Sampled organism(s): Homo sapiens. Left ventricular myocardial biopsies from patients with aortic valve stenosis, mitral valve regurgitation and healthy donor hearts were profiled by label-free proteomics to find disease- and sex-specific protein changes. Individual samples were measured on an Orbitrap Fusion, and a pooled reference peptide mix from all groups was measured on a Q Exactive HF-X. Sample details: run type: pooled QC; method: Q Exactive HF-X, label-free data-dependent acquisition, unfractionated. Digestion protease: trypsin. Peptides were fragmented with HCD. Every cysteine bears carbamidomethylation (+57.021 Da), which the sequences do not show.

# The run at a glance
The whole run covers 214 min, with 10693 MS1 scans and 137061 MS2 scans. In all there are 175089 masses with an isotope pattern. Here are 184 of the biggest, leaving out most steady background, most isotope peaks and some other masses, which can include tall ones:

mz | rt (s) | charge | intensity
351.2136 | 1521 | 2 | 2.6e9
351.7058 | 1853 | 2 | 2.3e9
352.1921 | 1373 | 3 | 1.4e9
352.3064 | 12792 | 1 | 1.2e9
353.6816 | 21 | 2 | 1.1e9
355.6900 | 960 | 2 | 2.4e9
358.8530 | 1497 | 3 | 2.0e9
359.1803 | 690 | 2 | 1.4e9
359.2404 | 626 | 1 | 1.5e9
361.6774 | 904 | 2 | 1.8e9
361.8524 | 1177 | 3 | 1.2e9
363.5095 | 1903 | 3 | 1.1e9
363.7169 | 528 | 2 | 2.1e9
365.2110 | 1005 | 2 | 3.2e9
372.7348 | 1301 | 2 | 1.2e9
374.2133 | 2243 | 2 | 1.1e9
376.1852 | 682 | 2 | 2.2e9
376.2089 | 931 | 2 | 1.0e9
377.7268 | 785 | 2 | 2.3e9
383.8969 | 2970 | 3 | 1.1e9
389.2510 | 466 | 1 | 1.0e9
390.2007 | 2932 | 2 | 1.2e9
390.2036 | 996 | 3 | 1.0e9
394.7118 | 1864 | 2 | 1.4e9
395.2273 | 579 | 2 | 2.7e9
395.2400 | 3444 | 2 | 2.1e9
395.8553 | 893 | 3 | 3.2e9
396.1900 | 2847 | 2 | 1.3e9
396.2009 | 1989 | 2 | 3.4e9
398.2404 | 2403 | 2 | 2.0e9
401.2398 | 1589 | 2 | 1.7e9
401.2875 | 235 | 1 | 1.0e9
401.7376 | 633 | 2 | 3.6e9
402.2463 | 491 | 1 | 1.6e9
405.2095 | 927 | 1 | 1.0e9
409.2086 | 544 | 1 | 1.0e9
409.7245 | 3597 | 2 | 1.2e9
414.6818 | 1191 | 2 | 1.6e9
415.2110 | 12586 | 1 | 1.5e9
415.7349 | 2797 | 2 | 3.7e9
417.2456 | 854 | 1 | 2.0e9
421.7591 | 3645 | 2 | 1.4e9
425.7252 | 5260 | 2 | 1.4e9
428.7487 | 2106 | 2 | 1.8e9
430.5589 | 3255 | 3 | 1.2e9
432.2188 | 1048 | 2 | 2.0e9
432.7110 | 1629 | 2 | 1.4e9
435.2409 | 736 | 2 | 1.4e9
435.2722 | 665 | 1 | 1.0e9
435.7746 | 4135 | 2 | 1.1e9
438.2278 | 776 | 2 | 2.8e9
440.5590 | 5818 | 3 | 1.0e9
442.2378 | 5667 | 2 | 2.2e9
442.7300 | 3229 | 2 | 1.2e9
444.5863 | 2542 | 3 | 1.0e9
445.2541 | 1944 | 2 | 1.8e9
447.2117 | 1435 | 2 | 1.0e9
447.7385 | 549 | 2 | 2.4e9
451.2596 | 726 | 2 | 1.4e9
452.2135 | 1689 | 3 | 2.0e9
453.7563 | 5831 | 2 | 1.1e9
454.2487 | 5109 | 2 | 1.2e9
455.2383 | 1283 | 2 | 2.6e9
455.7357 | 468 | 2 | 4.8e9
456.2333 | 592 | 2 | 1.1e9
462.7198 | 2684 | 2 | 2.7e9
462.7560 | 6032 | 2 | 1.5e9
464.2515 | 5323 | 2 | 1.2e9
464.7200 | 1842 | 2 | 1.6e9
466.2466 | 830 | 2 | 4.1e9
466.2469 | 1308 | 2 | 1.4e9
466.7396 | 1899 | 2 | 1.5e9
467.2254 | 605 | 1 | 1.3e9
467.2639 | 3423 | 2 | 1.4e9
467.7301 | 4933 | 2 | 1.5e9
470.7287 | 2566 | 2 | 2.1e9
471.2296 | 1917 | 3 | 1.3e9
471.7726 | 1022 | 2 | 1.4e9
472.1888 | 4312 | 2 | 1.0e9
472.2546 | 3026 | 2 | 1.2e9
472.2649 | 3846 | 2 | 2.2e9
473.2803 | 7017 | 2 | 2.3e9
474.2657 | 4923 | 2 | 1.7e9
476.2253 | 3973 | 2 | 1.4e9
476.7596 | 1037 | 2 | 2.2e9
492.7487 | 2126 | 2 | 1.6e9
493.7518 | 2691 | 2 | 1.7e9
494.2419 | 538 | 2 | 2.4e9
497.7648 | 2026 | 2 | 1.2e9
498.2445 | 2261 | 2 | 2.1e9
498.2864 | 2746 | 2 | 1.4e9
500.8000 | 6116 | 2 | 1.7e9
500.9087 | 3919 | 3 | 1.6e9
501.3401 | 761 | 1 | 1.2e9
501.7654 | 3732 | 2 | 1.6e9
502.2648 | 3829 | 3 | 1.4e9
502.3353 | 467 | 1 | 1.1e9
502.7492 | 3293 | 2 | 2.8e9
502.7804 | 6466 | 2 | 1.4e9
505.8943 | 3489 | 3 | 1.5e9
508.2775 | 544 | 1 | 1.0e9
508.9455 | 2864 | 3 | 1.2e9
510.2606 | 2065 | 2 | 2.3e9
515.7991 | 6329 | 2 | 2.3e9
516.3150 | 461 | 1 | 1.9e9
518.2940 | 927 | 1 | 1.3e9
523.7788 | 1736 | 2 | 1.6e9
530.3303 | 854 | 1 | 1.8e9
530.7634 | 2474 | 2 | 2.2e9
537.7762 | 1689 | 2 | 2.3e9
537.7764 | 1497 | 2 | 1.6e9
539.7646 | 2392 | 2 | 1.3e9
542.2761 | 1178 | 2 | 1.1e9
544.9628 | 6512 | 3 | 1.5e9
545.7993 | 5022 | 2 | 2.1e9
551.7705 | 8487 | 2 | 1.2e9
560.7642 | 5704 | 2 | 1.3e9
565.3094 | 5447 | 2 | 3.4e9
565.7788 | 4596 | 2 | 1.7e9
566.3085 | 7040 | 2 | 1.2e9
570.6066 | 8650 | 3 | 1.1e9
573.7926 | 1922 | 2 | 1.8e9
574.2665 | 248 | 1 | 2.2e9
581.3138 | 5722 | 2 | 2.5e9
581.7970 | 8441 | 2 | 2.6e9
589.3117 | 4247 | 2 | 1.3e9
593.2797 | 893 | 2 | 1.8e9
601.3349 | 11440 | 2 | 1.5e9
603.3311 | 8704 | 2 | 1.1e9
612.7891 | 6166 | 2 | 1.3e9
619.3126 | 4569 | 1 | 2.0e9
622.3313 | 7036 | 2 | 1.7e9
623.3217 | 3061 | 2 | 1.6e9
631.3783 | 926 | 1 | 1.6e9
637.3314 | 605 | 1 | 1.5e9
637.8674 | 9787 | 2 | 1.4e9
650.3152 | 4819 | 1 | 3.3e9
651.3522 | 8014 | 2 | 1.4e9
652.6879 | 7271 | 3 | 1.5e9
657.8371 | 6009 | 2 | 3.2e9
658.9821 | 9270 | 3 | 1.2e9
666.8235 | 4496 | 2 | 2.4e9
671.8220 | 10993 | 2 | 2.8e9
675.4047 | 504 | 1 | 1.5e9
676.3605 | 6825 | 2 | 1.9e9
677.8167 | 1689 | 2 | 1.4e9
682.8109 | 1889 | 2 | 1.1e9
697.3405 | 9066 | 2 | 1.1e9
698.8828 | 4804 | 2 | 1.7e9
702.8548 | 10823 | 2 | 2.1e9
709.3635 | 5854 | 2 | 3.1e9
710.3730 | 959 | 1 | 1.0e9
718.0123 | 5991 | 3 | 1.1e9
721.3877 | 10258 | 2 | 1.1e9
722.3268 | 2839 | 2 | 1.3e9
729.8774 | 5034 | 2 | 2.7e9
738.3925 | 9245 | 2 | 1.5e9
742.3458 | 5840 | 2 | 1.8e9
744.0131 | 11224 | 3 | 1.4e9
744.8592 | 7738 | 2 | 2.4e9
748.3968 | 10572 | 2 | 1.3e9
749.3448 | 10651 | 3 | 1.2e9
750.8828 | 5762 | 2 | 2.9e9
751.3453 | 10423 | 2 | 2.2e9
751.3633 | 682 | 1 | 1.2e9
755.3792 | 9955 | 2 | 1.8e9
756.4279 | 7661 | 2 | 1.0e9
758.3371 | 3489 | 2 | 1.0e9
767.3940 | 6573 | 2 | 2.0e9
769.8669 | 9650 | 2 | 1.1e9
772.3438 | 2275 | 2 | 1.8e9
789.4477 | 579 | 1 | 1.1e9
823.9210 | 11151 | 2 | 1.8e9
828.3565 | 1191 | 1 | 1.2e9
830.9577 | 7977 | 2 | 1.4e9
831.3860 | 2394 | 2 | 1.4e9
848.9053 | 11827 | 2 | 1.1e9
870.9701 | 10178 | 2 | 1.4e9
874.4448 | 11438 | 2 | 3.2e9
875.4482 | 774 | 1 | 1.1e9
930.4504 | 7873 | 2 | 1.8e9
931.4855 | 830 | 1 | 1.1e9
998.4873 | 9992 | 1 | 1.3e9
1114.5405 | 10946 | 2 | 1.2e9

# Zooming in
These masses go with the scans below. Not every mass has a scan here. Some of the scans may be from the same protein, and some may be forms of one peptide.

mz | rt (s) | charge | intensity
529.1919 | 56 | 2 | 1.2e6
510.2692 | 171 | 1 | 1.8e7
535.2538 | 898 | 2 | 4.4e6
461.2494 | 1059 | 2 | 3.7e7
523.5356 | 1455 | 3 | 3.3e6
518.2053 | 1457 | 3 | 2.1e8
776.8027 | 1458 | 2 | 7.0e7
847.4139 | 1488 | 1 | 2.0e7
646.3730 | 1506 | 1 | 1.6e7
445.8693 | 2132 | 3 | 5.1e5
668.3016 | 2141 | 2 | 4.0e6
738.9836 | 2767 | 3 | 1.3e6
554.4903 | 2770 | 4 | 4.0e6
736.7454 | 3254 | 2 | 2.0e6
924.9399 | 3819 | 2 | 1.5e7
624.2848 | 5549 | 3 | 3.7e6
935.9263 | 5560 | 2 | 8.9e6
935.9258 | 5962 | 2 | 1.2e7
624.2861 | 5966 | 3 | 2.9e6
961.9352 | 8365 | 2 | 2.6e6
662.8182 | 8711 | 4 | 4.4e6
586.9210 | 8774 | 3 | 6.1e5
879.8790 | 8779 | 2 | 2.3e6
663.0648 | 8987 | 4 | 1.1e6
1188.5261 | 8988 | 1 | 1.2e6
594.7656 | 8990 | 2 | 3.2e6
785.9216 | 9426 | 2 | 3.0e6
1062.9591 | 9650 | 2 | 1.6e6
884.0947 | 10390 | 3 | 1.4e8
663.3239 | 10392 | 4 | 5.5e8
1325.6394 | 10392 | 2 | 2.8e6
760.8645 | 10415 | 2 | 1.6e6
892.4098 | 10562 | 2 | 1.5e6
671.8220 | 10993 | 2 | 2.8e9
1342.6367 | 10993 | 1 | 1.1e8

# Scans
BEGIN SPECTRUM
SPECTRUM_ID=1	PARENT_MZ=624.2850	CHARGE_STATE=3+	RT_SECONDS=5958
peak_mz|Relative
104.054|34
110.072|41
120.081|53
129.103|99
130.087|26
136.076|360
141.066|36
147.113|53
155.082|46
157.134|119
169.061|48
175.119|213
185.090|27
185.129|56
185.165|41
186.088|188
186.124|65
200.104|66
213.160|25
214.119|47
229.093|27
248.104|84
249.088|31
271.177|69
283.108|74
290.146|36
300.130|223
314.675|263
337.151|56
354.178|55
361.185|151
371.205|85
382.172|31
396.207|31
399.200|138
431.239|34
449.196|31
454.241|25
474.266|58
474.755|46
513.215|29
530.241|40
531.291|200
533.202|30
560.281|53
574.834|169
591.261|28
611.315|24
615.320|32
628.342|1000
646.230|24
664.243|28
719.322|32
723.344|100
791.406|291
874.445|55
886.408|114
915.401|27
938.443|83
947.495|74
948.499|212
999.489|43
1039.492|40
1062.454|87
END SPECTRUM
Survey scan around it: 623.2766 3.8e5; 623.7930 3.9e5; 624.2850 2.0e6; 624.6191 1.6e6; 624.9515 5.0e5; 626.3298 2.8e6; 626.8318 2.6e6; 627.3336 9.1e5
Fragment annotation: y1 = 175.119, y2 = 290.146, y3 = 361.185, y4 = 474.266, y5 = 531.291, y6 = 628.342, y6²⁺ = 314.675, y7 = 791.406, y7²⁺ = 396.207, y8 = 938.443, y9 = 1039.492, b2 = 186.088, b3 = 300.130, b4 = 399.200, b5 = 530.241, y6-NH3 = 611.315, y8-CH4SO = 874.445, b2-NH3 = 169.061, b4-NH3 = 382.172, b5-NH3 = 513.215, b10-H2O = 915.401, a4 = 371.205, int. PG = 155.082, int. IA-CO = 157.134, int. IA = 185.129, int. NV-CO = 186.124, int. NV = 214.119, int. NN = 229.093, imm M = 104.054, imm Y = 136.076
Proposed peptides:
* ANNVMSGGTTM[+15.9949]YPGIADR 99%
Protein: Actin, alpha skeletal muscle (ACTA1, P68133)

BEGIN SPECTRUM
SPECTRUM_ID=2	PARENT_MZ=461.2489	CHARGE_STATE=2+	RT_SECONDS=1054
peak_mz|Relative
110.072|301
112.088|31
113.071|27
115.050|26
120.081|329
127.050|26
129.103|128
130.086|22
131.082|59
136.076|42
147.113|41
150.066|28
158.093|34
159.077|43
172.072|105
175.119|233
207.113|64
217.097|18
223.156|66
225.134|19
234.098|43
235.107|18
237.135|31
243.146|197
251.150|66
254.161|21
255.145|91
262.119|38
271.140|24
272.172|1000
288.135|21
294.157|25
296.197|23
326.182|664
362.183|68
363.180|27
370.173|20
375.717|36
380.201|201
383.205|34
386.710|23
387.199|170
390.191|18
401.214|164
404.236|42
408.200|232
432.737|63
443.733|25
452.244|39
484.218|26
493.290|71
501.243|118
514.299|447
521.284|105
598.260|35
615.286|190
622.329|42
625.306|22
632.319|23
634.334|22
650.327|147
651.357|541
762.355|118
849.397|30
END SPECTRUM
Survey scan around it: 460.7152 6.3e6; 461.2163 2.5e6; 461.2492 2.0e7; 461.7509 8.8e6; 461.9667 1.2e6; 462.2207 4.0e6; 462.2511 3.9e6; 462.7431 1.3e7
Fragment annotation: y1 = 175.119, y2 = 272.172, y3 = 401.214, y4 = 514.299, y5 = 651.357, y5²⁺ = 326.182, y6²⁺ = 375.717, y8²⁺ = 432.737, b2 = 115.050, b3 = 172.072, b4 = 271.140, b5 = 408.200, b6 = 521.284, b7 = 650.327, y1-NH3 = 158.093, y2-H2O = 254.161, y2-NH3 = 255.145, y3-H2O = 383.205, y5-NH3 = 634.334, b5-H2O = 390.191, b7-H2O = 632.319, a4 = 243.146, a5 = 380.201, a6 = 493.290, a7 = 622.329, prec-H2O²⁺ = 452.244, int. HI-CO = 223.156, int. VH = 237.135, int. HI = 251.150, int. GVH = 294.157, imm H = 110.072, imm R-NH3 = 112.088
Proposed peptides:
* GGGVHIEPR 99%
Protein: NADH dehydrogenase [ubiquinone] 1 beta subcomplex subunit 2, mitochondrial (NDUFB2, O95178)

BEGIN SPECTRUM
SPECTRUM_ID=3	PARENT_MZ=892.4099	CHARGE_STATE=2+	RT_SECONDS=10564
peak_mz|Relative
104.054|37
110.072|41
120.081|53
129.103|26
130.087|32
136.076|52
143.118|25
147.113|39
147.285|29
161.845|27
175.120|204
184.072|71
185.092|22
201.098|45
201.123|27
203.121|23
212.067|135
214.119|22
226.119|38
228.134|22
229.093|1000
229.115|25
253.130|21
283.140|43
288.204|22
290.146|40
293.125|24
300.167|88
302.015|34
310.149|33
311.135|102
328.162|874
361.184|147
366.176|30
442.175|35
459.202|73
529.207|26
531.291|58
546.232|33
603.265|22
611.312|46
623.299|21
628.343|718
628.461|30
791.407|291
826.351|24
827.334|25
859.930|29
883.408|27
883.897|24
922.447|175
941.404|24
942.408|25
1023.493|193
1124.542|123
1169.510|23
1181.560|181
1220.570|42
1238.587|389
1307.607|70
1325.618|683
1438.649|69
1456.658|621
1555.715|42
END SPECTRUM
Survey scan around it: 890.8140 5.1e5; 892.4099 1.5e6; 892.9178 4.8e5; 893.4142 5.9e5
Compared with scan 1, the neutral mass is about 87.03 Da lighter. Recurring here: that scan's y1, y2, y3, y5, y6 and y7.
Fragment annotation: y1 = 175.120, y2 = 290.146, y3 = 361.184, y5 = 531.291, y6 = 628.343, y7 = 791.407, y8 = 922.447, y9 = 1023.493, y10 = 1124.542, y11 = 1181.560, y12 = 1238.587, y13 = 1325.618, y14 = 1456.658, y15 = 1555.715, b2 = 229.093, b3 = 328.162, b4 = 459.202, b5 = 546.232, y6-NH3 = 611.312, y12-H2O = 1220.570, y13-H2O = 1307.607, y14-H2O = 1438.649, b2-NH3 = 212.067, b3-H2O = 310.149, b3-NH3 = 311.135, b4-NH3 = 442.175, b5-NH3 = 529.207, a2 = 201.098, a3 = 300.167, prec-H2O²⁺ = 883.408, prec-NH3²⁺ = 883.897, int. NV = 214.119, imm M = 104.054, imm Y = 136.076
Proposed peptides:
* NNVMSGGTTMYPGIADR 99%
Protein: Actin, alpha skeletal muscle (ACTA1, P68133)

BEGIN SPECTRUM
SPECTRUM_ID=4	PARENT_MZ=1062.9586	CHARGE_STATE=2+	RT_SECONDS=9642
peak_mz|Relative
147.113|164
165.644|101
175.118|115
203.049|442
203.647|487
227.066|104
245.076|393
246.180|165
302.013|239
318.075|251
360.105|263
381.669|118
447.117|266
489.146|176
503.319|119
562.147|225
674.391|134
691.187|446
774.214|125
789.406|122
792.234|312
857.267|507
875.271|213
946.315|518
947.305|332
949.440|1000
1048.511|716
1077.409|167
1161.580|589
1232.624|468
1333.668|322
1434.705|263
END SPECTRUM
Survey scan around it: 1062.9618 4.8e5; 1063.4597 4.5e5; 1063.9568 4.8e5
Fragment annotation: y1 = 147.113, y2 = 246.180, y5 = 503.319, y7 = 674.391, y8 = 789.406, y9 = 949.440, y10 = 1048.511, y11 = 1161.580, y12 = 1232.624, y13 = 1333.668, y14 = 1434.705, b1 = 203.049, b2 = 318.075, b3 = 447.117, b4 = 562.147, b5 = 691.187, b6 = 792.234, b9 = 1077.409, b6-H2O = 774.214, b7-H2O = 875.271, b8-H2O = 946.315, int. DE-H2O = 227.066, int. DE = 245.076, int. DED = 360.105, int. DEDE = 489.146
Proposed peptides:
* [+42.0106]-CDEDETTALVCDNGSGLVK 90%
Protein: Actin, alpha skeletal muscle (ACTA1, P68133)

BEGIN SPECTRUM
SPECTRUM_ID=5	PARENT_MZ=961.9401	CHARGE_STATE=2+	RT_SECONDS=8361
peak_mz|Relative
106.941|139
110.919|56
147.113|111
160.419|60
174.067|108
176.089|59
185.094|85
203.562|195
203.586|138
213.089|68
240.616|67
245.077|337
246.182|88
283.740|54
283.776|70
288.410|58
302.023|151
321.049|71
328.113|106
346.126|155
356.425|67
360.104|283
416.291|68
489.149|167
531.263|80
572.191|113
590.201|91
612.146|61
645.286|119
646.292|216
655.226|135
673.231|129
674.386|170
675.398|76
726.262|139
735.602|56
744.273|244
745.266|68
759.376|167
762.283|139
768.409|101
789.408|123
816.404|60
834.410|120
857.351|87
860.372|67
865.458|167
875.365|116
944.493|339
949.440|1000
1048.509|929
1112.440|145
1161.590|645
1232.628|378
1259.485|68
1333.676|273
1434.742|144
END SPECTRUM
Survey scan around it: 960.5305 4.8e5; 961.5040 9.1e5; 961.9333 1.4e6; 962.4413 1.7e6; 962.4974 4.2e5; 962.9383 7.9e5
Compared with scan 4, this peptide measures about 202.04 Da lighter. Shared peaks include that scan's y2, y7, y8, y9, y10, y11, y12 and y13. Shifted by that mass: scan 4's b3 to 245.077 (b2 here), b4 to 360.104 (b3 here), b5 to 489.149 (b4 here), b6 to 590.201 (b5 here), b9 to 875.365 (b8 here).
Fragment annotation: y1 = 147.113, y2 = 246.182, y4 = 416.291, y7 = 674.386, y8 = 789.408, y9 = 949.440, y10 = 1048.509, y11 = 1161.590, y12 = 1232.628, y13 = 1333.676, y14 = 1434.742, b2 = 245.077, b3 = 360.104, b4 = 489.149, b5 = 590.201, b7 = 762.283, b8 = 875.365, b5-H2O = 572.191, b6-H2O = 673.231, b7-H2O = 744.273, b8-H2O = 857.351, int. DET-H2O = 328.113, int. DET = 346.126
Proposed peptides:
* DEDETTALVCDNGSGLVK 99%
Protein: Actin, alpha skeletal muscle (ACTA1, P68133)

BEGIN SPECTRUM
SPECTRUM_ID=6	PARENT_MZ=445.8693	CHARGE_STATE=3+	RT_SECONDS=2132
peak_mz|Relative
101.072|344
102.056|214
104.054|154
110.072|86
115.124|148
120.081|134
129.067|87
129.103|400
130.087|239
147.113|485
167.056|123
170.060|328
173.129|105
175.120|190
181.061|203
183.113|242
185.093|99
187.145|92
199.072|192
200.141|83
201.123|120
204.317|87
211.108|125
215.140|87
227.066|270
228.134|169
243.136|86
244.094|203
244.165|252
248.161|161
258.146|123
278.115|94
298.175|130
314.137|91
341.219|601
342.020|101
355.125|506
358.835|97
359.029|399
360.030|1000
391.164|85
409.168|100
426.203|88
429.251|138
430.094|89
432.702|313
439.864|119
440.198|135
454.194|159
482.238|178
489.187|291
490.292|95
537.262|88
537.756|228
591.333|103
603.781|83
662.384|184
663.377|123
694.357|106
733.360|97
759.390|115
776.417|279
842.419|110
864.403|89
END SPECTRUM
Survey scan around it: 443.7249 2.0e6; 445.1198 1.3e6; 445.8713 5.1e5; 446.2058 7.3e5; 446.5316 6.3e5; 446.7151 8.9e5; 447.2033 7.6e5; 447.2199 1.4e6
Fragment annotation: y1 = 147.113, y2 = 244.165, y3 = 341.219, y4²⁺ = 228.134, y7 = 864.403, y7²⁺ = 432.702, y8²⁺ = 482.238, y10²⁺ = 603.781, y1-H2O = 129.103, y1-NH3 = 130.087, y9-H2O²⁺ = 537.262, y9-NH3²⁺ = 537.756, b2-H2O = 227.066, b3-H2O = 355.125, b4-H2O = 454.194, a1 = 102.056, prec-H2O³⁺ = 439.864, prec-NH3³⁺ = 440.198, imm Q = 101.072, imm M = 104.054, imm F = 120.081
Proposed peptides:
* EDQVFS[+27.9949]M[+15.9949]NPPK 85%
Protein: Myosin-4 (MYH4, Q9Y623)

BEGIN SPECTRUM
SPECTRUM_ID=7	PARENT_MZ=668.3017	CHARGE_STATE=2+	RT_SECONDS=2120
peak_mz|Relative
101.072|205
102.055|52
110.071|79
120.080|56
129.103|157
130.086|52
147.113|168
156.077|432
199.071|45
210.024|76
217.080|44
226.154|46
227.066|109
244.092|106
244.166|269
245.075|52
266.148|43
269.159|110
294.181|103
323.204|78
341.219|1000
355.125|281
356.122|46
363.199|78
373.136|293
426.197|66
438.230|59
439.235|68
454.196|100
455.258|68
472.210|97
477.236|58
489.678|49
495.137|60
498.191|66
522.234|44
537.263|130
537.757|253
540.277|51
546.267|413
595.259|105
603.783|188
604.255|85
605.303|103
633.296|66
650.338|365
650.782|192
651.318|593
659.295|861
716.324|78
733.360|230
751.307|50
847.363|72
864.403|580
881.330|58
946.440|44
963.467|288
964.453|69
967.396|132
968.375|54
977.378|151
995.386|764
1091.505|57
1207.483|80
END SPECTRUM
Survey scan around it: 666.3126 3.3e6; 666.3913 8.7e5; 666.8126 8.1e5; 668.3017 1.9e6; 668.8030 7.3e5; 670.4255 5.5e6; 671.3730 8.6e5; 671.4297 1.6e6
Same neutral mass as scan 6, in a different charge state and at about the same time. Recurring here: that scan's y1, y2, y3, y7 and y10²⁺.
Fragment annotation: y1 = 147.113, y2 = 244.166, y3 = 341.219, y4 = 455.258, y7 = 864.403, y8 = 963.467, y9 = 1091.505, y9²⁺ = 546.267, y10²⁺ = 603.783, b2 = 245.075, b3 = 373.136, b4 = 472.210, b7 = 881.330, b8 = 995.386, y1-H2O = 129.103, y1-NH3 = 130.086, y2-H2O = 226.154, y4-NH3 = 438.230, y7-NH3 = 847.363, y8-NH3 = 946.440, y9-H2O²⁺ = 537.263, y9-NH3²⁺ = 537.757, y10-NH3²⁺ = 595.259, b2-H2O = 227.066, b3-H2O = 355.125, b4-H2O = 454.196, b8-H2O = 977.378, a1 = 102.055, a2 = 217.080, prec-H2O²⁺ = 659.295, int. DQ = 244.092, imm Q = 101.072, imm F = 120.080
Proposed peptides:
* EDQVFS[+27.9949]M[+15.9949]NPPK 90%
Protein: Myosin-4 (MYH4, Q9Y623)

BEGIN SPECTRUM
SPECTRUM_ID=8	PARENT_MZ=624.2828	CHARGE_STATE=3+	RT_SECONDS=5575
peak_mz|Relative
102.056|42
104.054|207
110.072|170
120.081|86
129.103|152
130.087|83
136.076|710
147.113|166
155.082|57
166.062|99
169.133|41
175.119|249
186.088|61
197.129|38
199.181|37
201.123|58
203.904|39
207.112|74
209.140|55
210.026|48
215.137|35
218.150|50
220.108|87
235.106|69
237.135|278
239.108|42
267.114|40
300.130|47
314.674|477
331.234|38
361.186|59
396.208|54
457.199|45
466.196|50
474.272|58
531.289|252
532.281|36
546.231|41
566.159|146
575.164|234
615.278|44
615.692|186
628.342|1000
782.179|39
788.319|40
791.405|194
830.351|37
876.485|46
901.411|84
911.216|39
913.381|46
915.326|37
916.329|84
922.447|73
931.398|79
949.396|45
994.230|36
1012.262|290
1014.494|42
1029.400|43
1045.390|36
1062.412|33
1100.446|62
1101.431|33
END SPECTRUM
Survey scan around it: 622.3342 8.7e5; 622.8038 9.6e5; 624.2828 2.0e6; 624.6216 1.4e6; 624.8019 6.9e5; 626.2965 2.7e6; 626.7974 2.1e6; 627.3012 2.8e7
Same precursor as scan 1, but 6 min earlier. A modification may sit on another residue here, which would move the fragments between the two sites. The peaks in common include scan 1's y1, y3, y4, y5, y6, y6²⁺, y7 and y7²⁺.
Fragment annotation: y1 = 175.119, y3 = 361.186, y4 = 474.272, y5 = 531.289, y6 = 628.342, y6²⁺ = 314.674, y7 = 791.405, y7²⁺ = 396.208, y8 = 922.447, b2 = 186.088, b3 = 300.130, b5 = 546.231, b9-H2O = 830.351, b10-H2O = 931.398, int. PG = 155.082, imm M = 104.054, imm Y = 136.076
Proposed peptides:
* ANNVM[+15.9949]SGGTTMYPGIADR 90%
Protein: Actin, alpha skeletal muscle (ACTA1, P68133)

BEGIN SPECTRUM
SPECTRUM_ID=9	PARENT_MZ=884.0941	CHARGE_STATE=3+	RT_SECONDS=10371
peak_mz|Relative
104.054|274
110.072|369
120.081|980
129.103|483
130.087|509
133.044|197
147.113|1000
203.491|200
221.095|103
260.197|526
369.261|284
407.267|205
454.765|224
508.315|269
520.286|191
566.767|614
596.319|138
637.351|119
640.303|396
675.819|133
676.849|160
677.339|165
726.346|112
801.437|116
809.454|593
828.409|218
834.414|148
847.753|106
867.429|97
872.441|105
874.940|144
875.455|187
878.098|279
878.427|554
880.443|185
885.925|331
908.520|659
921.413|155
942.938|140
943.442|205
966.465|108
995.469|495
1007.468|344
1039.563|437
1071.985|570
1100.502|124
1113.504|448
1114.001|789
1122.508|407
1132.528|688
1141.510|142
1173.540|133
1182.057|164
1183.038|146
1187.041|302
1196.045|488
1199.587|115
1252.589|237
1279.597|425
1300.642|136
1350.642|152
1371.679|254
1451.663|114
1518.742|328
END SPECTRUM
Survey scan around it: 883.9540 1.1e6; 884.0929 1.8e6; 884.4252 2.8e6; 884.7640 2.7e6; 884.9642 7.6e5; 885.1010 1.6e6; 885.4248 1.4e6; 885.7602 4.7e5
Fragment annotation: y1 = 147.113, y2 = 260.197, y3 = 407.267, y4 = 508.315, y5 = 637.351, y7 = 880.443, y8 = 995.469, y9 = 1132.528, y9²⁺ = 566.767, y10 = 1279.597, y10²⁺ = 640.303, y11 = 1350.642, y11²⁺ = 675.819, y12²⁺ = 726.346, y15²⁺ = 921.413, y19²⁺ = 1141.510, b3 = 369.261, b7 = 809.454, b8 = 908.520, b8²⁺ = 454.765, b9 = 1039.563, b9²⁺ = 520.286, b10 = 1199.587, b11 = 1300.642, b12 = 1371.679, b13 = 1518.742, b14²⁺ = 828.409, b15²⁺ = 885.925, b16²⁺ = 942.938, b17²⁺ = 1007.468, b18²⁺ = 1071.985, b19²⁺ = 1122.508, b20²⁺ = 1196.045, b21²⁺ = 1252.589, y1-H2O = 129.103, y1-NH3 = 130.087, b12-H2O²⁺ = 677.339, b19-H2O²⁺ = 1113.504, b19-NH3²⁺ = 1114.001, b20-H2O²⁺ = 1187.041, prec-H2O³⁺ = 878.098, prec-NH3³⁺ = 878.427, imm M = 104.054, imm H = 110.072, imm F = 120.081, imm C(cam) = 133.044, b16²⁺+i = 943.442
Proposed peptides:
* LVRPEVDVMCTAFHDNEETFLK 99%
Protein: Albumin (ALB, P02768)

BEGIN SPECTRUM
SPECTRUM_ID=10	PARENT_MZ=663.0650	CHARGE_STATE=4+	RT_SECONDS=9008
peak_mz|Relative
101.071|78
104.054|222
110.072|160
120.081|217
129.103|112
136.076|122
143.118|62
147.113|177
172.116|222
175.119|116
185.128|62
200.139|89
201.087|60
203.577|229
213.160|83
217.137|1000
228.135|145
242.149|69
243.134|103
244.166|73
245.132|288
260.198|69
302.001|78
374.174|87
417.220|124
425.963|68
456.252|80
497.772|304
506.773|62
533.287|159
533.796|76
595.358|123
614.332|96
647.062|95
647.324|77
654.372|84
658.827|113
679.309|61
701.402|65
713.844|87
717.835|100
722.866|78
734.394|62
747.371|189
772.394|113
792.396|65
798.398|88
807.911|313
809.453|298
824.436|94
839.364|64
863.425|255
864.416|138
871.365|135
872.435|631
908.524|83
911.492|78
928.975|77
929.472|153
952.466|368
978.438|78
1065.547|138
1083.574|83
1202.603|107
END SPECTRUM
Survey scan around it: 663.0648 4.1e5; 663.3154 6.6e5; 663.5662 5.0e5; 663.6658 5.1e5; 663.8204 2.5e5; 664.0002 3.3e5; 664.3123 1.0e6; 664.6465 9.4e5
Fragment annotation: y1 = 147.113, y2 = 260.198, y7 = 863.425, y8 = 978.438, y12²⁺ = 717.835, y14²⁺ = 871.365, b2 = 213.160, b5 = 595.358, b7 = 809.453, b8 = 908.524, b11²⁺ = 658.827, y1-H2O = 129.103, y14-CH4SO²⁺ = 839.364, prec-CH4SO⁴⁺ = 647.062, imm M = 104.054, imm H = 110.072, imm F = 120.081
Proposed peptides:
* LVRPEVDVM[+15.9949]CTAFHDN[-17.0265]EETFLK 35%
Protein: Albumin (ALB, P02768), if the peptide is right

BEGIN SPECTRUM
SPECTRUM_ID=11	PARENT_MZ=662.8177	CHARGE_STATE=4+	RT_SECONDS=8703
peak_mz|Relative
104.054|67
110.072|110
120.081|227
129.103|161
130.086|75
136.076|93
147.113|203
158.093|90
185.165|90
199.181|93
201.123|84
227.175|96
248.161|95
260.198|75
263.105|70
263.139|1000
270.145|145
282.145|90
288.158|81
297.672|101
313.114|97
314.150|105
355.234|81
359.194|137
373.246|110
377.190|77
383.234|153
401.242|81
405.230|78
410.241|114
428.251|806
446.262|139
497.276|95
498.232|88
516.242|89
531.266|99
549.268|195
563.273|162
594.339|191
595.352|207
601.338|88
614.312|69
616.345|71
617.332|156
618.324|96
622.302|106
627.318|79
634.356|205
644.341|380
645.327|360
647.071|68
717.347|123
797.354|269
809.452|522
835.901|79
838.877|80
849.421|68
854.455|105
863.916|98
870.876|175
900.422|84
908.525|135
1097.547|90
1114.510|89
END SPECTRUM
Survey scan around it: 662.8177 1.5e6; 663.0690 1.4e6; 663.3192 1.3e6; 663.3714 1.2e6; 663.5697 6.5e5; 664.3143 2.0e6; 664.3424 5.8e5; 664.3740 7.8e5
Fragment annotation: y1 = 147.113, y2 = 260.198, y9 = 1114.510, y12²⁺ = 717.347, y13²⁺ = 797.354, y14²⁺ = 870.876, b5 = 595.352, b7 = 809.452, b7²⁺ = 405.230, b8 = 908.525, y1-H2O = 129.103, y1-NH3 = 130.086, y5-H2O = 601.338, y10-H2O²⁺ = 622.302, y14-CH4SO²⁺ = 838.877, a2 = 185.165, imm M = 104.054, imm H = 110.072, imm F = 120.081
Proposed peptides:
* LVRPEVDVM[+15.9949]CTAFHDNEET[-18.0106]FLK 20%
* LVRPEVDVM[+15.9949]CTAFHDNEE[-18.0106]TFLK 10%
* LVRPEVDVM[+15.9949]CTAFHD[-18.0106]NEETFLK 5%
Protein: Albumin (ALB, P02768), if the peptide is right

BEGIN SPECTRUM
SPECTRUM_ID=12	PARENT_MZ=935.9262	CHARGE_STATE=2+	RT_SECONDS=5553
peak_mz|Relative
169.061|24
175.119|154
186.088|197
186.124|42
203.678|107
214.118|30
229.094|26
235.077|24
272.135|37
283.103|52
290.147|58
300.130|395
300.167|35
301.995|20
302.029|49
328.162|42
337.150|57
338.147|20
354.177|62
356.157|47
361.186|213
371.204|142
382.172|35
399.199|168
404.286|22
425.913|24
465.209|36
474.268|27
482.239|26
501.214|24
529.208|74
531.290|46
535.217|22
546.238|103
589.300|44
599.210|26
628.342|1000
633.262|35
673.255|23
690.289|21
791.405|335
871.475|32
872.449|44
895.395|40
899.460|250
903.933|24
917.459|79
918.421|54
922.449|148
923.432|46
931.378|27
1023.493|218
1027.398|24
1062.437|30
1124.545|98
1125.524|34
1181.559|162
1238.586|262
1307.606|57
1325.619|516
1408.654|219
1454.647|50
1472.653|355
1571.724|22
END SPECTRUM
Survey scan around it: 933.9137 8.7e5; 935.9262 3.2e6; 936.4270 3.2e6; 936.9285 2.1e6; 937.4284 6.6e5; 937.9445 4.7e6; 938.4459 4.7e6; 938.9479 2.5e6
The same neutral mass as scan 1, in a different charge state, but 7 min earlier. A modification may sit on another residue here, which would move the fragments between the two sites. Recurring here: that scan's b4, y1, y2, y3, y4, y5, y6 and y7.
Fragment annotation: y1 = 175.119, y2 = 290.147, y3 = 361.186, y4 = 474.268, y5 = 531.290, y6 = 628.342, y7 = 791.405, y8 = 922.449, y9 = 1023.493, y10 = 1124.545, y11 = 1181.559, y12 = 1238.586, y13 = 1325.619, y14 = 1472.653, y15 = 1571.724, b2 = 186.088, b3 = 300.130, b4 = 399.199, b5 = 546.238, b6 = 633.262, b7 = 690.289, y13-H2O = 1307.606, y14-CH4SO = 1408.654, y14-H2O = 1454.647, b2-NH3 = 169.061, b3-NH3 = 283.103, b4-NH3 = 382.172, b5-CH4SO = 482.239, b5-NH3 = 529.208, b11-H2O = 1062.437, a3 = 272.135, a4 = 371.204, prec-CH4SO²⁺ = 903.933, int. NV-CO = 186.124, int. NV = 214.118, int. NN = 229.094, int. M[+15.9949]S = 235.077, int. NNV = 328.162
Proposed peptides:
* ANNVM[+15.9949]SGGTTMYPGIADR 99%
Protein: Actin, alpha skeletal muscle (ACTA1, P68133)

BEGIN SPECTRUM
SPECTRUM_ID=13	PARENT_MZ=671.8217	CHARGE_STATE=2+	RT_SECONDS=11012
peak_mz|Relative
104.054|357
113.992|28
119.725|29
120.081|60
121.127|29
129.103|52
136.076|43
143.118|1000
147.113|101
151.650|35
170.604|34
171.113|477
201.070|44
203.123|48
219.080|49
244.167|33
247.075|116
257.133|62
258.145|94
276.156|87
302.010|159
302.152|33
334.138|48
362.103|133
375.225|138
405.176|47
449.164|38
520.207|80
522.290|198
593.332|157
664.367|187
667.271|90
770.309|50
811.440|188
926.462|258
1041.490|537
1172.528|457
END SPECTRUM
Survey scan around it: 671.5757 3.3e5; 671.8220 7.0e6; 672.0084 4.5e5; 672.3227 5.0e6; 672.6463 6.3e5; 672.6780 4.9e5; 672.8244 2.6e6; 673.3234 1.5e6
Fragment annotation: y1 = 147.113, y2 = 276.156, y3 = 375.225, y4 = 522.290, y5 = 593.332, y6 = 664.367, y7 = 811.440, y8 = 926.462, y9 = 1041.490, y10 = 1172.528, b2 = 171.113, b3 = 302.152, y1-H2O = 129.103, y2-H2O = 258.145, a2 = 143.118, int. MD-CO = 219.080, int. MD = 247.075, int. DFA = 334.138, int. MDD = 362.103, int. DFAA = 405.176, int. DDFA = 449.164, imm M = 104.054, imm F = 120.081
Proposed peptides:
* AVMDDFAAFVEK 99%
Protein: Albumin (ALB, P02768)

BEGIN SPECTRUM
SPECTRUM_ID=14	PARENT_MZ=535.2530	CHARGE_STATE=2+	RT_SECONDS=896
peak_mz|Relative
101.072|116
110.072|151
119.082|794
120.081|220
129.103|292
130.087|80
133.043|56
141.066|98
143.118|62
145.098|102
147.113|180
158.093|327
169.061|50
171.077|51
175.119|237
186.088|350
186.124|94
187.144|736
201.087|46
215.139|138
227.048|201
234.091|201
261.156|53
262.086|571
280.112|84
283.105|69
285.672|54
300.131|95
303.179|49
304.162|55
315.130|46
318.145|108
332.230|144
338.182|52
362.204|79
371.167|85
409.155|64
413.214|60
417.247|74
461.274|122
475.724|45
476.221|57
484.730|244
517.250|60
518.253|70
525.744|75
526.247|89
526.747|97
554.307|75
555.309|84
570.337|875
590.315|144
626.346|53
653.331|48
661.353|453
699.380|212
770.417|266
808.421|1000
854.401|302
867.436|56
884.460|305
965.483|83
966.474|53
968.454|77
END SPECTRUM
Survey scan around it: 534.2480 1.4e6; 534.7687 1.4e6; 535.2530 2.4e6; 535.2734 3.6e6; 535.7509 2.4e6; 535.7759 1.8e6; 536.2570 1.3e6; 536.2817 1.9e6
Fragment annotation: y1 = 147.113, y3 = 332.230, y4 = 461.274, y5 = 590.315, y6 = 661.353, y7 = 808.421, y8 = 968.454, y8²⁺ = 484.730, b2 = 262.086, b3 = 409.155, y1-H2O = 129.103, y1-NH3 = 130.087, y8-H2O²⁺ = 475.724, y8-NH3²⁺ = 476.221, a2 = 234.091, prec-H2O²⁺ = 526.247, imm F = 120.081, imm C(cam) = 133.043, prec-H2O²⁺+i = 526.747
Proposed peptides:
* TCFAEEGKK 99%
Protein: Albumin (ALB, P02768)

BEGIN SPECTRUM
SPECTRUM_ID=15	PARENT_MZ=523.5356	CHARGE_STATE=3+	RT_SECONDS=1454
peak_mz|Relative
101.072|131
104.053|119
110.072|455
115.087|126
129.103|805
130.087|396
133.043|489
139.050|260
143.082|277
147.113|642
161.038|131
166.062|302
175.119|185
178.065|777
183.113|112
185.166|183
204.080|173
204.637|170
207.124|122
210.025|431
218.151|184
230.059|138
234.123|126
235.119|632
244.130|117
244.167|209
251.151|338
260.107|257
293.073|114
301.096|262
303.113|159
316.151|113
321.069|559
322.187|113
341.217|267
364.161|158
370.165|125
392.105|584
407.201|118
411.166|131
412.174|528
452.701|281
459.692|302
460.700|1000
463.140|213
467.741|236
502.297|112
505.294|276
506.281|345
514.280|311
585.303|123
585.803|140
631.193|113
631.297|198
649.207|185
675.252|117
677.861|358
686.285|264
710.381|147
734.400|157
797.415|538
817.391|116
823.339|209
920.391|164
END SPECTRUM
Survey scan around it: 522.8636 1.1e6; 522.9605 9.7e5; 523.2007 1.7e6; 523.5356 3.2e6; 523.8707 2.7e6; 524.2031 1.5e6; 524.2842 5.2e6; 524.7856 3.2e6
Fragment annotation: y1 = 147.113, y2 = 218.151, y6 = 823.339, y6²⁺ = 412.174, y7 = 920.391, y7²⁺ = 460.700, b2 = 321.069, b3 = 392.105, b4 = 463.140, b6 = 649.207, y1-H2O = 129.103, y1-NH3 = 130.087, b6-H2O = 631.193, a1 = 133.043, a2 = 293.073, int. CAA = 303.113, imm H = 110.072
Proposed peptides:
* CCAAADPH[+15.9949]ECYAK 45%
Protein: Albumin (ALB, P02768), if the peptide is right

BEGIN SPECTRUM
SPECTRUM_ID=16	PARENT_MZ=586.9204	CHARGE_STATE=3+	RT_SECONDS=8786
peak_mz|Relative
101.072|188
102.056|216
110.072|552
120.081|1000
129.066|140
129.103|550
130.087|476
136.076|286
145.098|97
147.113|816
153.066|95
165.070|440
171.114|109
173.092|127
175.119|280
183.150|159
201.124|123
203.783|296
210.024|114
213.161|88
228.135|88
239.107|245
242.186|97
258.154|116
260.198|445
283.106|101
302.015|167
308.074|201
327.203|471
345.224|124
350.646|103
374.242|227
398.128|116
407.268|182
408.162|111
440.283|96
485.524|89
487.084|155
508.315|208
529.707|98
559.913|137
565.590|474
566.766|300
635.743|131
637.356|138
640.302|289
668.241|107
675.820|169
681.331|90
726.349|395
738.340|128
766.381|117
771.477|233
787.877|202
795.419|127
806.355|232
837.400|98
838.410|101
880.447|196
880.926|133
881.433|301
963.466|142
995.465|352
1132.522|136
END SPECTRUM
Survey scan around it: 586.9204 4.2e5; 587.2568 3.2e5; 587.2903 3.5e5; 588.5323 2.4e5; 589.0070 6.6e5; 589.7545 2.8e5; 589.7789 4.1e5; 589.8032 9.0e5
Relative to scan 9, this peptide measures about 891.52 Da lighter. Shared peaks include scan 9's y5, y7, y8, y9, y9²⁺, y10²⁺, y11²⁺ and y12²⁺. Moved by the same mass: scan 9's b10 to 308.074 (b2 here).
Fragment annotation: y1 = 147.113, y2 = 260.198, y3 = 407.268, y4 = 508.315, y5 = 637.356, y7 = 880.447, y8 = 995.465, y9 = 1132.522, y9²⁺ = 566.766, y10²⁺ = 640.302, y11²⁺ = 675.820, y12²⁺ = 726.349, y13²⁺ = 806.355, b2 = 308.074, y1-H2O = 129.103, y1-NH3 = 130.087, y2-H2O = 242.186, b11-NH3²⁺ = 668.241, prec-CH4SO³⁺ = 565.590, int. TA-CO = 145.098, int. TA = 173.092, imm E = 102.056, imm H = 110.072, imm F = 120.081
Proposed peptides:
* M[+15.9949]CTAFHDNEETFLK 99%
Protein: Albumin (ALB, P02768)

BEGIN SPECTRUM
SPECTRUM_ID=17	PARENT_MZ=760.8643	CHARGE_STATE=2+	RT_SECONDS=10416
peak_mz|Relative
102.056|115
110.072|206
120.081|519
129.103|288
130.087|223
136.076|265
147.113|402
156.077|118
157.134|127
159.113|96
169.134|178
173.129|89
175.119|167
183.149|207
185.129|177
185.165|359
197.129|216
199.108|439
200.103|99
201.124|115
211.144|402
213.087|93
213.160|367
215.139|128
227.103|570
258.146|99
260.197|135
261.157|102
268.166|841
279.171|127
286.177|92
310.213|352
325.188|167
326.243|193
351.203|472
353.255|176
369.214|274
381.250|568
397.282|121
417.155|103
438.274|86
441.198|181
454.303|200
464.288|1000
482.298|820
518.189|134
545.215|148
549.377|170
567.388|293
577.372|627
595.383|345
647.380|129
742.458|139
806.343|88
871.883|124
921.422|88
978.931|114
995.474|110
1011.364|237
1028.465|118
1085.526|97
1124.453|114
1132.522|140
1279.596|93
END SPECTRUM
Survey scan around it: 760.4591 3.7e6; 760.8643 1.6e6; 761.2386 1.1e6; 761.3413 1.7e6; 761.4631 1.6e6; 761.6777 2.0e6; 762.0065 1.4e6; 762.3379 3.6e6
Fragment annotation: y1 = 156.077, y3 = 417.155, y5 = 545.215, y9 = 1011.364, y10 = 1124.453, b2 = 213.160, b3 = 326.243, b4 = 397.282, b6 = 567.388, b6-H2O = 549.377, a2 = 185.165, imm H = 110.072, imm Y = 136.076
Proposed peptides:
* VILALGDYMGATCH 99%
Protein: Eukaryotic initiation factor 4A-II (EIF4A2, Q14240)

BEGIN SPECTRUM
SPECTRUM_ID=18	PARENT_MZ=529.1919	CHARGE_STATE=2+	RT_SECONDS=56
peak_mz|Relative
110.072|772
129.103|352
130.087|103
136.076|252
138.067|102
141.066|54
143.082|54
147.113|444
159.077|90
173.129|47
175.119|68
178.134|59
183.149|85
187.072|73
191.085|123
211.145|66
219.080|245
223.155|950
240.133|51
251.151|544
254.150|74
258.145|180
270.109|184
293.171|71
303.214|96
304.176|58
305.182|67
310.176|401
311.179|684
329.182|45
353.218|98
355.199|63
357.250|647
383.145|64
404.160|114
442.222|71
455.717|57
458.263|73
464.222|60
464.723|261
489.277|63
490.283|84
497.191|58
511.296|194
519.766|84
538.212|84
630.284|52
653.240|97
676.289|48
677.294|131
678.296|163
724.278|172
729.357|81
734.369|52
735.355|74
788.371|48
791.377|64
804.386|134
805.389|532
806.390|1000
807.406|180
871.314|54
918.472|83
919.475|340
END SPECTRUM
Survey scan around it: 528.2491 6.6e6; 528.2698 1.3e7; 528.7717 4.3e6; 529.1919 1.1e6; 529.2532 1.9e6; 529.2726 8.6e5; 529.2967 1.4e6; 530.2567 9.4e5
Fragment annotation: y1 = 147.113, y4 = 538.212, y5 = 653.240, y6 = 724.278, y7 = 871.314, b2 = 187.072, y1-H2O = 129.103, y1-NH3 = 130.087, b3-CH4SO = 270.109, a2 = 159.077, prec-CH4SO²⁺ = 497.191
Proposed peptides:
* GEM[+15.9949]ADCCAK 90%
Protein: Albumin (ALB, P02768)

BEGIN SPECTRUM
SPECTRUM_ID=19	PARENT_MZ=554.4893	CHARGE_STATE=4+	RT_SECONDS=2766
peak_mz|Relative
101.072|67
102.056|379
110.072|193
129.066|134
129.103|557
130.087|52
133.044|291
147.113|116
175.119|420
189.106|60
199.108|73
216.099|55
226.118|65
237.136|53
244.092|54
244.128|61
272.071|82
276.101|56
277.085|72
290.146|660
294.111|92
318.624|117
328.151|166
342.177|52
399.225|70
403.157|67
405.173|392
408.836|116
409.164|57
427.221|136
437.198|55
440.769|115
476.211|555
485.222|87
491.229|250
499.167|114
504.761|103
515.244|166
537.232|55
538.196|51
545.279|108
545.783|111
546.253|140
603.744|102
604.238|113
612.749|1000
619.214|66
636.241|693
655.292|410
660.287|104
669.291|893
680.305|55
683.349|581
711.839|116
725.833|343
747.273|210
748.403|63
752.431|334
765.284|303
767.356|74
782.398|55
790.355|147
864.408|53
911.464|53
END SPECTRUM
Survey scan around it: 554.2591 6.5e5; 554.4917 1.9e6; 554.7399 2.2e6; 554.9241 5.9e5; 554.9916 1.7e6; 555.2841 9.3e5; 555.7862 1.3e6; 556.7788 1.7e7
Fragment annotation: y1 = 175.119, y2 = 290.146, y3 = 405.173, y4 = 476.211, y5 = 636.241, y5²⁺ = 318.624, y6 = 765.284, b10²⁺ = 612.749, b10³⁺ = 408.836, b11²⁺ = 669.291, b12²⁺ = 725.833, b13²⁺ = 790.355, y5-NH3 = 619.214, y6-H2O = 747.273, b10-H2O²⁺ = 603.744, b10-NH3²⁺ = 604.238, b11-H2O²⁺ = 660.287, int. VH = 237.136, int. GDLL = 399.225, imm E = 102.056, imm H = 110.072, imm C(cam) = 133.044
Proposed peptides:
* KVHTECCHGDLLECADDR 99%
Protein: Albumin (ALB, P02768)

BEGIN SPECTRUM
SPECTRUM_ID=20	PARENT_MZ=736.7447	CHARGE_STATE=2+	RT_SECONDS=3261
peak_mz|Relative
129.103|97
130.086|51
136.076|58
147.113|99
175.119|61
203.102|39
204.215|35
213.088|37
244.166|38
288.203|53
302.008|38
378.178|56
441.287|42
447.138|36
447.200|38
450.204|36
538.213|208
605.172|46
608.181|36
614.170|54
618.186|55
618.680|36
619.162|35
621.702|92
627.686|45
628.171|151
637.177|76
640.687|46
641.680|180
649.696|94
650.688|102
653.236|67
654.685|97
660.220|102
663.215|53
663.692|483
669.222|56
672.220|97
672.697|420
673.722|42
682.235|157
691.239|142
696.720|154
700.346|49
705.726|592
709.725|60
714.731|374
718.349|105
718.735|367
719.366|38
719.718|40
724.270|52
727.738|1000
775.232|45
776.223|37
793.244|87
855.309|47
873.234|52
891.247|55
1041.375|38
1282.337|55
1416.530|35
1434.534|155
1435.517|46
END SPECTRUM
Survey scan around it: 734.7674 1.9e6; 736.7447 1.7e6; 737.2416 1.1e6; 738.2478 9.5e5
Compared with scan 18, the neutral mass is about 415.11 Da heavier. The peaks in common include that scan's y1, y4, y5 and y6.
Fragment annotation: y1 = 147.113, y3 = 378.178, y4 = 538.213, y5 = 653.236, y6 = 724.270, y7 = 855.309, y10²⁺ = 621.702, y11²⁺ = 672.220, y1-H2O = 129.103, y1-NH3 = 130.086, y11-H2O²⁺ = 663.215, b2-H2O = 213.088, a2 = 203.102, prec-H2O²⁺ = 727.738, imm Y = 136.076
Proposed peptides:
* ETYGEMADCCAK plus a calcium ion in place of two protons (+37.947 Da), site not determined 75%
Protein: Albumin (ALB, P02768), if the peptide is right

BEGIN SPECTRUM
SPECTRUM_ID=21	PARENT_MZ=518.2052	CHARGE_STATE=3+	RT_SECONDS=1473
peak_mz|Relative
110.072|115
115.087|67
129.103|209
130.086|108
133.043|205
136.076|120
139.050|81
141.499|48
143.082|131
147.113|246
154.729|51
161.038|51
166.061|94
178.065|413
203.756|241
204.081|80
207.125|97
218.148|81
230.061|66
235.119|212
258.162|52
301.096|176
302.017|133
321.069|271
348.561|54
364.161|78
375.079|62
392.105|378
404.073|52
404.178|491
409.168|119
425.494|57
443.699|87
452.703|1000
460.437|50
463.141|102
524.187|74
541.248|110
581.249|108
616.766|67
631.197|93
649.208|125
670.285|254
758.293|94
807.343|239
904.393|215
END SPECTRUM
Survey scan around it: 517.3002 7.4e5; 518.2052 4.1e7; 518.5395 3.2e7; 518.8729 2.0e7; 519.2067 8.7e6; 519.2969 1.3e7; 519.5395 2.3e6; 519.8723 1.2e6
Fragment annotation: y1 = 147.113, y2 = 218.148, y4 = 541.248, y5 = 670.285, y6 = 807.343, y6²⁺ = 404.178, y7 = 904.393, y7²⁺ = 452.703, y10²⁺ = 581.249, y11²⁺ = 616.766, b2 = 321.069, b3 = 392.105, b4 = 463.141, b6 = 649.208, y1-H2O = 129.103, y1-NH3 = 130.086, y7-H2O²⁺ = 443.699, b6-H2O = 631.197, a1 = 133.043, int. AA-CO = 115.087, int. AA = 143.082, int. PH-CO = 207.125, int. PH = 235.119, int. PHE = 364.161, int. PHECYA = 758.293, imm H = 110.072, imm Y = 136.076
Proposed peptides:
* CCAAADPHECYAK 99%
Protein: Albumin (ALB, P02768)

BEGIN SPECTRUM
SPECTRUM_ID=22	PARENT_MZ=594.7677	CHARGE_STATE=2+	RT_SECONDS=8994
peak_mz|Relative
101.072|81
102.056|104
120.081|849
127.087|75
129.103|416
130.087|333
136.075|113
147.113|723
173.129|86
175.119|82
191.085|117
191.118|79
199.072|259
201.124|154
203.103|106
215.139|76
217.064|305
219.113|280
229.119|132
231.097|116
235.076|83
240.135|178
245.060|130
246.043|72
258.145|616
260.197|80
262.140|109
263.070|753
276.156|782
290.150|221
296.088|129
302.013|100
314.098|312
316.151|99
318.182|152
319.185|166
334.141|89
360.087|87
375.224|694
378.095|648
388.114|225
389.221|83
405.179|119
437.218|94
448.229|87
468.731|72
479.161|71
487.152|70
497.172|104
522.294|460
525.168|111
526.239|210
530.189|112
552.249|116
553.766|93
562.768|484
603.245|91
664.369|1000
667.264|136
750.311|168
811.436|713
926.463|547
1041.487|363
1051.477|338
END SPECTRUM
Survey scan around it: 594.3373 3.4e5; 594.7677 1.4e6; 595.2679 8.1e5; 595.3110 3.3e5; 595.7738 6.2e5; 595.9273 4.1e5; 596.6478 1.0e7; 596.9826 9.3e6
Compared with scan 13, the neutral mass is about 154.11 Da lighter. The peaks in common include scan 13's y1, y2, y3, y4, y6, y7, y8 and y9.
Fragment annotation: y1 = 147.113, y2 = 276.156, y3 = 375.224, y4 = 522.294, y6 = 664.369, y7 = 811.436, y8 = 926.463, y9 = 1041.487, b2 = 263.070, b3 = 378.095, b4 = 525.168, y1-H2O = 129.103, y1-NH3 = 130.087, y2-H2O = 258.145, b2-CH4SO = 199.072, b2-H2O = 245.060, b3-CH4SO = 314.098, b3-H2O = 360.087, b6-CH4SO = 603.245, b7-CH4SO = 750.311, a2 = 235.076, a4 = 497.172, prec-CH4SO²⁺ = 562.768, int. FA-CO = 191.118, int. VE-CO = 201.124, int. FA = 219.113, int. VE = 229.119, int. FAA = 290.150, int. AFV = 318.182, int. DFA = 334.141, int. AAFV = 389.221, int. DFAA = 405.179, int. FAAF = 437.218, imm E = 102.056, imm F = 120.081
Proposed peptides:
* M[+15.9949]DDFAAFVEK 99%
Protein: Albumin (ALB, P02768)

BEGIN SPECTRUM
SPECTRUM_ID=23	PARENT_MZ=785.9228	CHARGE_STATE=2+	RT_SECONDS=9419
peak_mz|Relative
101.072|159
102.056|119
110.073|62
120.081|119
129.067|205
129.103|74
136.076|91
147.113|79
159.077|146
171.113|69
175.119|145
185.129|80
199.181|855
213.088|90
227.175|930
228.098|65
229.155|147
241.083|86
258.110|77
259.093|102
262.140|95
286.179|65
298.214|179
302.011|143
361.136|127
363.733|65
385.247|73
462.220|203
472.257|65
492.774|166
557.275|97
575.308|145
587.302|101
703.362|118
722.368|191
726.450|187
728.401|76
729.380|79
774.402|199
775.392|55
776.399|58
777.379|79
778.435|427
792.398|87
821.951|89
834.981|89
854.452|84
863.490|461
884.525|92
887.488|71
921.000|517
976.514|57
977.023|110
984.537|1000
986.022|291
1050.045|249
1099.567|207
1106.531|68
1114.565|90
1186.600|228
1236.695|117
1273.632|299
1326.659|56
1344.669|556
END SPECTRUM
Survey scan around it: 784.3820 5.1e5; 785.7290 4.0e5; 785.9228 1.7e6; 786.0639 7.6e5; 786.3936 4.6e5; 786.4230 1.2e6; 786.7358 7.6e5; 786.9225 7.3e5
Fragment annotation: y1 = 147.113, y2 = 262.140, y4 = 462.220, y5 = 575.308, y6 = 703.362, y7 = 774.402, y8 = 887.488, y9 = 984.537, y9²⁺ = 492.774, y10 = 1099.567, y11 = 1186.600, y12 = 1273.632, y13 = 1344.669, y14²⁺ = 729.380, b2 = 227.175, b3 = 298.214, b4 = 385.247, b6 = 587.302, y1-H2O = 129.103, y13-H2O = 1326.659, a2 = 199.181, int. AS = 159.077, int. LA = 185.129, int. DP = 213.088, int. ASSD = 361.136, imm Q = 101.072, imm E = 102.056
Proposed peptides:
* LLASSDPLAQIAEDK 99%
Protein: Mannose-6-phosphate isomerase (MPI, P34949)

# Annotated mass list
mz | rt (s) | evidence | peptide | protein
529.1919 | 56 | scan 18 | GEM[+15.9949]ADCCAK | ALB
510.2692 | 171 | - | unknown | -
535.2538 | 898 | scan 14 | TCFAEEGKK | ALB
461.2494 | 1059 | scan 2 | GGGVHIEPR | NDUFB2
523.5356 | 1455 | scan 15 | CCAAADPH[+15.9949]ECYAK (only a guess) | ALB, if the peptide is right
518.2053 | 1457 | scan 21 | CCAAADPHECYAK | ALB
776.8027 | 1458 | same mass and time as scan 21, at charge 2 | CCAAADPHECYAK | ALB
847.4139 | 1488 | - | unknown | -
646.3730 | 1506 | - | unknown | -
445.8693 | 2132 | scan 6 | EDQVFS[+27.9949]M[+15.9949]NPPK | MYH4
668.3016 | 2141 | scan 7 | EDQVFS[+27.9949]M[+15.9949]NPPK | MYH4
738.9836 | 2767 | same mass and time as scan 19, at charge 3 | KVHTECCHGDLLECADDR | ALB
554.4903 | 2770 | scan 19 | KVHTECCHGDLLECADDR | ALB
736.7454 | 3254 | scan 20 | ETYGEMADCCAK with a calcium ion in place of two protons (+37.947 Da) (unlocalised) (uncertain) | ALB, if the peptide is right
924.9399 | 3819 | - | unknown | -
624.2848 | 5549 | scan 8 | ANNVM[+15.9949]SGGTTMYPGIADR | ACTA1
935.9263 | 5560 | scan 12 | ANNVM[+15.9949]SGGTTMYPGIADR | ACTA1
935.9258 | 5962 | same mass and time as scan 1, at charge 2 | ANNVMSGGTTM[+15.9949]YPGIADR | ACTA1
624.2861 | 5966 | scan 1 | ANNVMSGGTTM[+15.9949]YPGIADR | ACTA1
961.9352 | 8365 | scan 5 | DEDETTALVCDNGSGLVK | ACTA1
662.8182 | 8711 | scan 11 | LVRPEVDVM[+15.9949]CTAFHDNEET[-18.0106]FLK (only a guess) | ALB, if the peptide is right
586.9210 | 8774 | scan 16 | M[+15.9949]CTAFHDNEETFLK | ALB
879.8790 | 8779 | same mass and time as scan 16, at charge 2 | M[+15.9949]CTAFHDNEETFLK | ALB
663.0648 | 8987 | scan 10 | LVRPEVDVM[+15.9949]CTAFHDN[-17.0265]EETFLK (only a guess) | ALB, if the peptide is right
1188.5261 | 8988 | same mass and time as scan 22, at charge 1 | M[+15.9949]DDFAAFVEK | ALB
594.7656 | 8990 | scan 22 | M[+15.9949]DDFAAFVEK | ALB
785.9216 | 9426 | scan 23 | LLASSDPLAQIAEDK | MPI
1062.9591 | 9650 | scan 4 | [+42.0106]-CDEDETTALVCDNGSGLVK | ACTA1
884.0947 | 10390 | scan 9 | LVRPEVDVMCTAFHDNEETFLK | ALB
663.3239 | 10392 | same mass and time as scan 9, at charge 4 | LVRPEVDVMCTAFHDNEETFLK | ALB
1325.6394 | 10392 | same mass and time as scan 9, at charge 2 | LVRPEVDVMCTAFHDNEETFLK | ALB
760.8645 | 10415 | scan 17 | VILALGDYMGATCH | EIF4A2
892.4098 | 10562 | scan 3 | NNVMSGGTTMYPGIADR | ACTA1
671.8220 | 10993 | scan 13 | AVMDDFAAFVEK | ALB
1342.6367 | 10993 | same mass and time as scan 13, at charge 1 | AVMDDFAAFVEK | ALB

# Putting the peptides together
- Scans 1, 3, 4, 5, 8 and 12: 4 peptides of Actin, alpha skeletal muscle (ACTA1, P68133). These scans cover residues 2-20 and 297-314 of its 377 residues.
- Scans 9, 13, 14, 16, 18, 19, 21 and 22: 8 peptides of Albumin (ALB, P02768). These scans cover residues 109-117, 139-160, 264-281, 384-396, 570-581 and 590-598 of its 609 residues. Scans 10, 11, 15 and 20 may belong here too.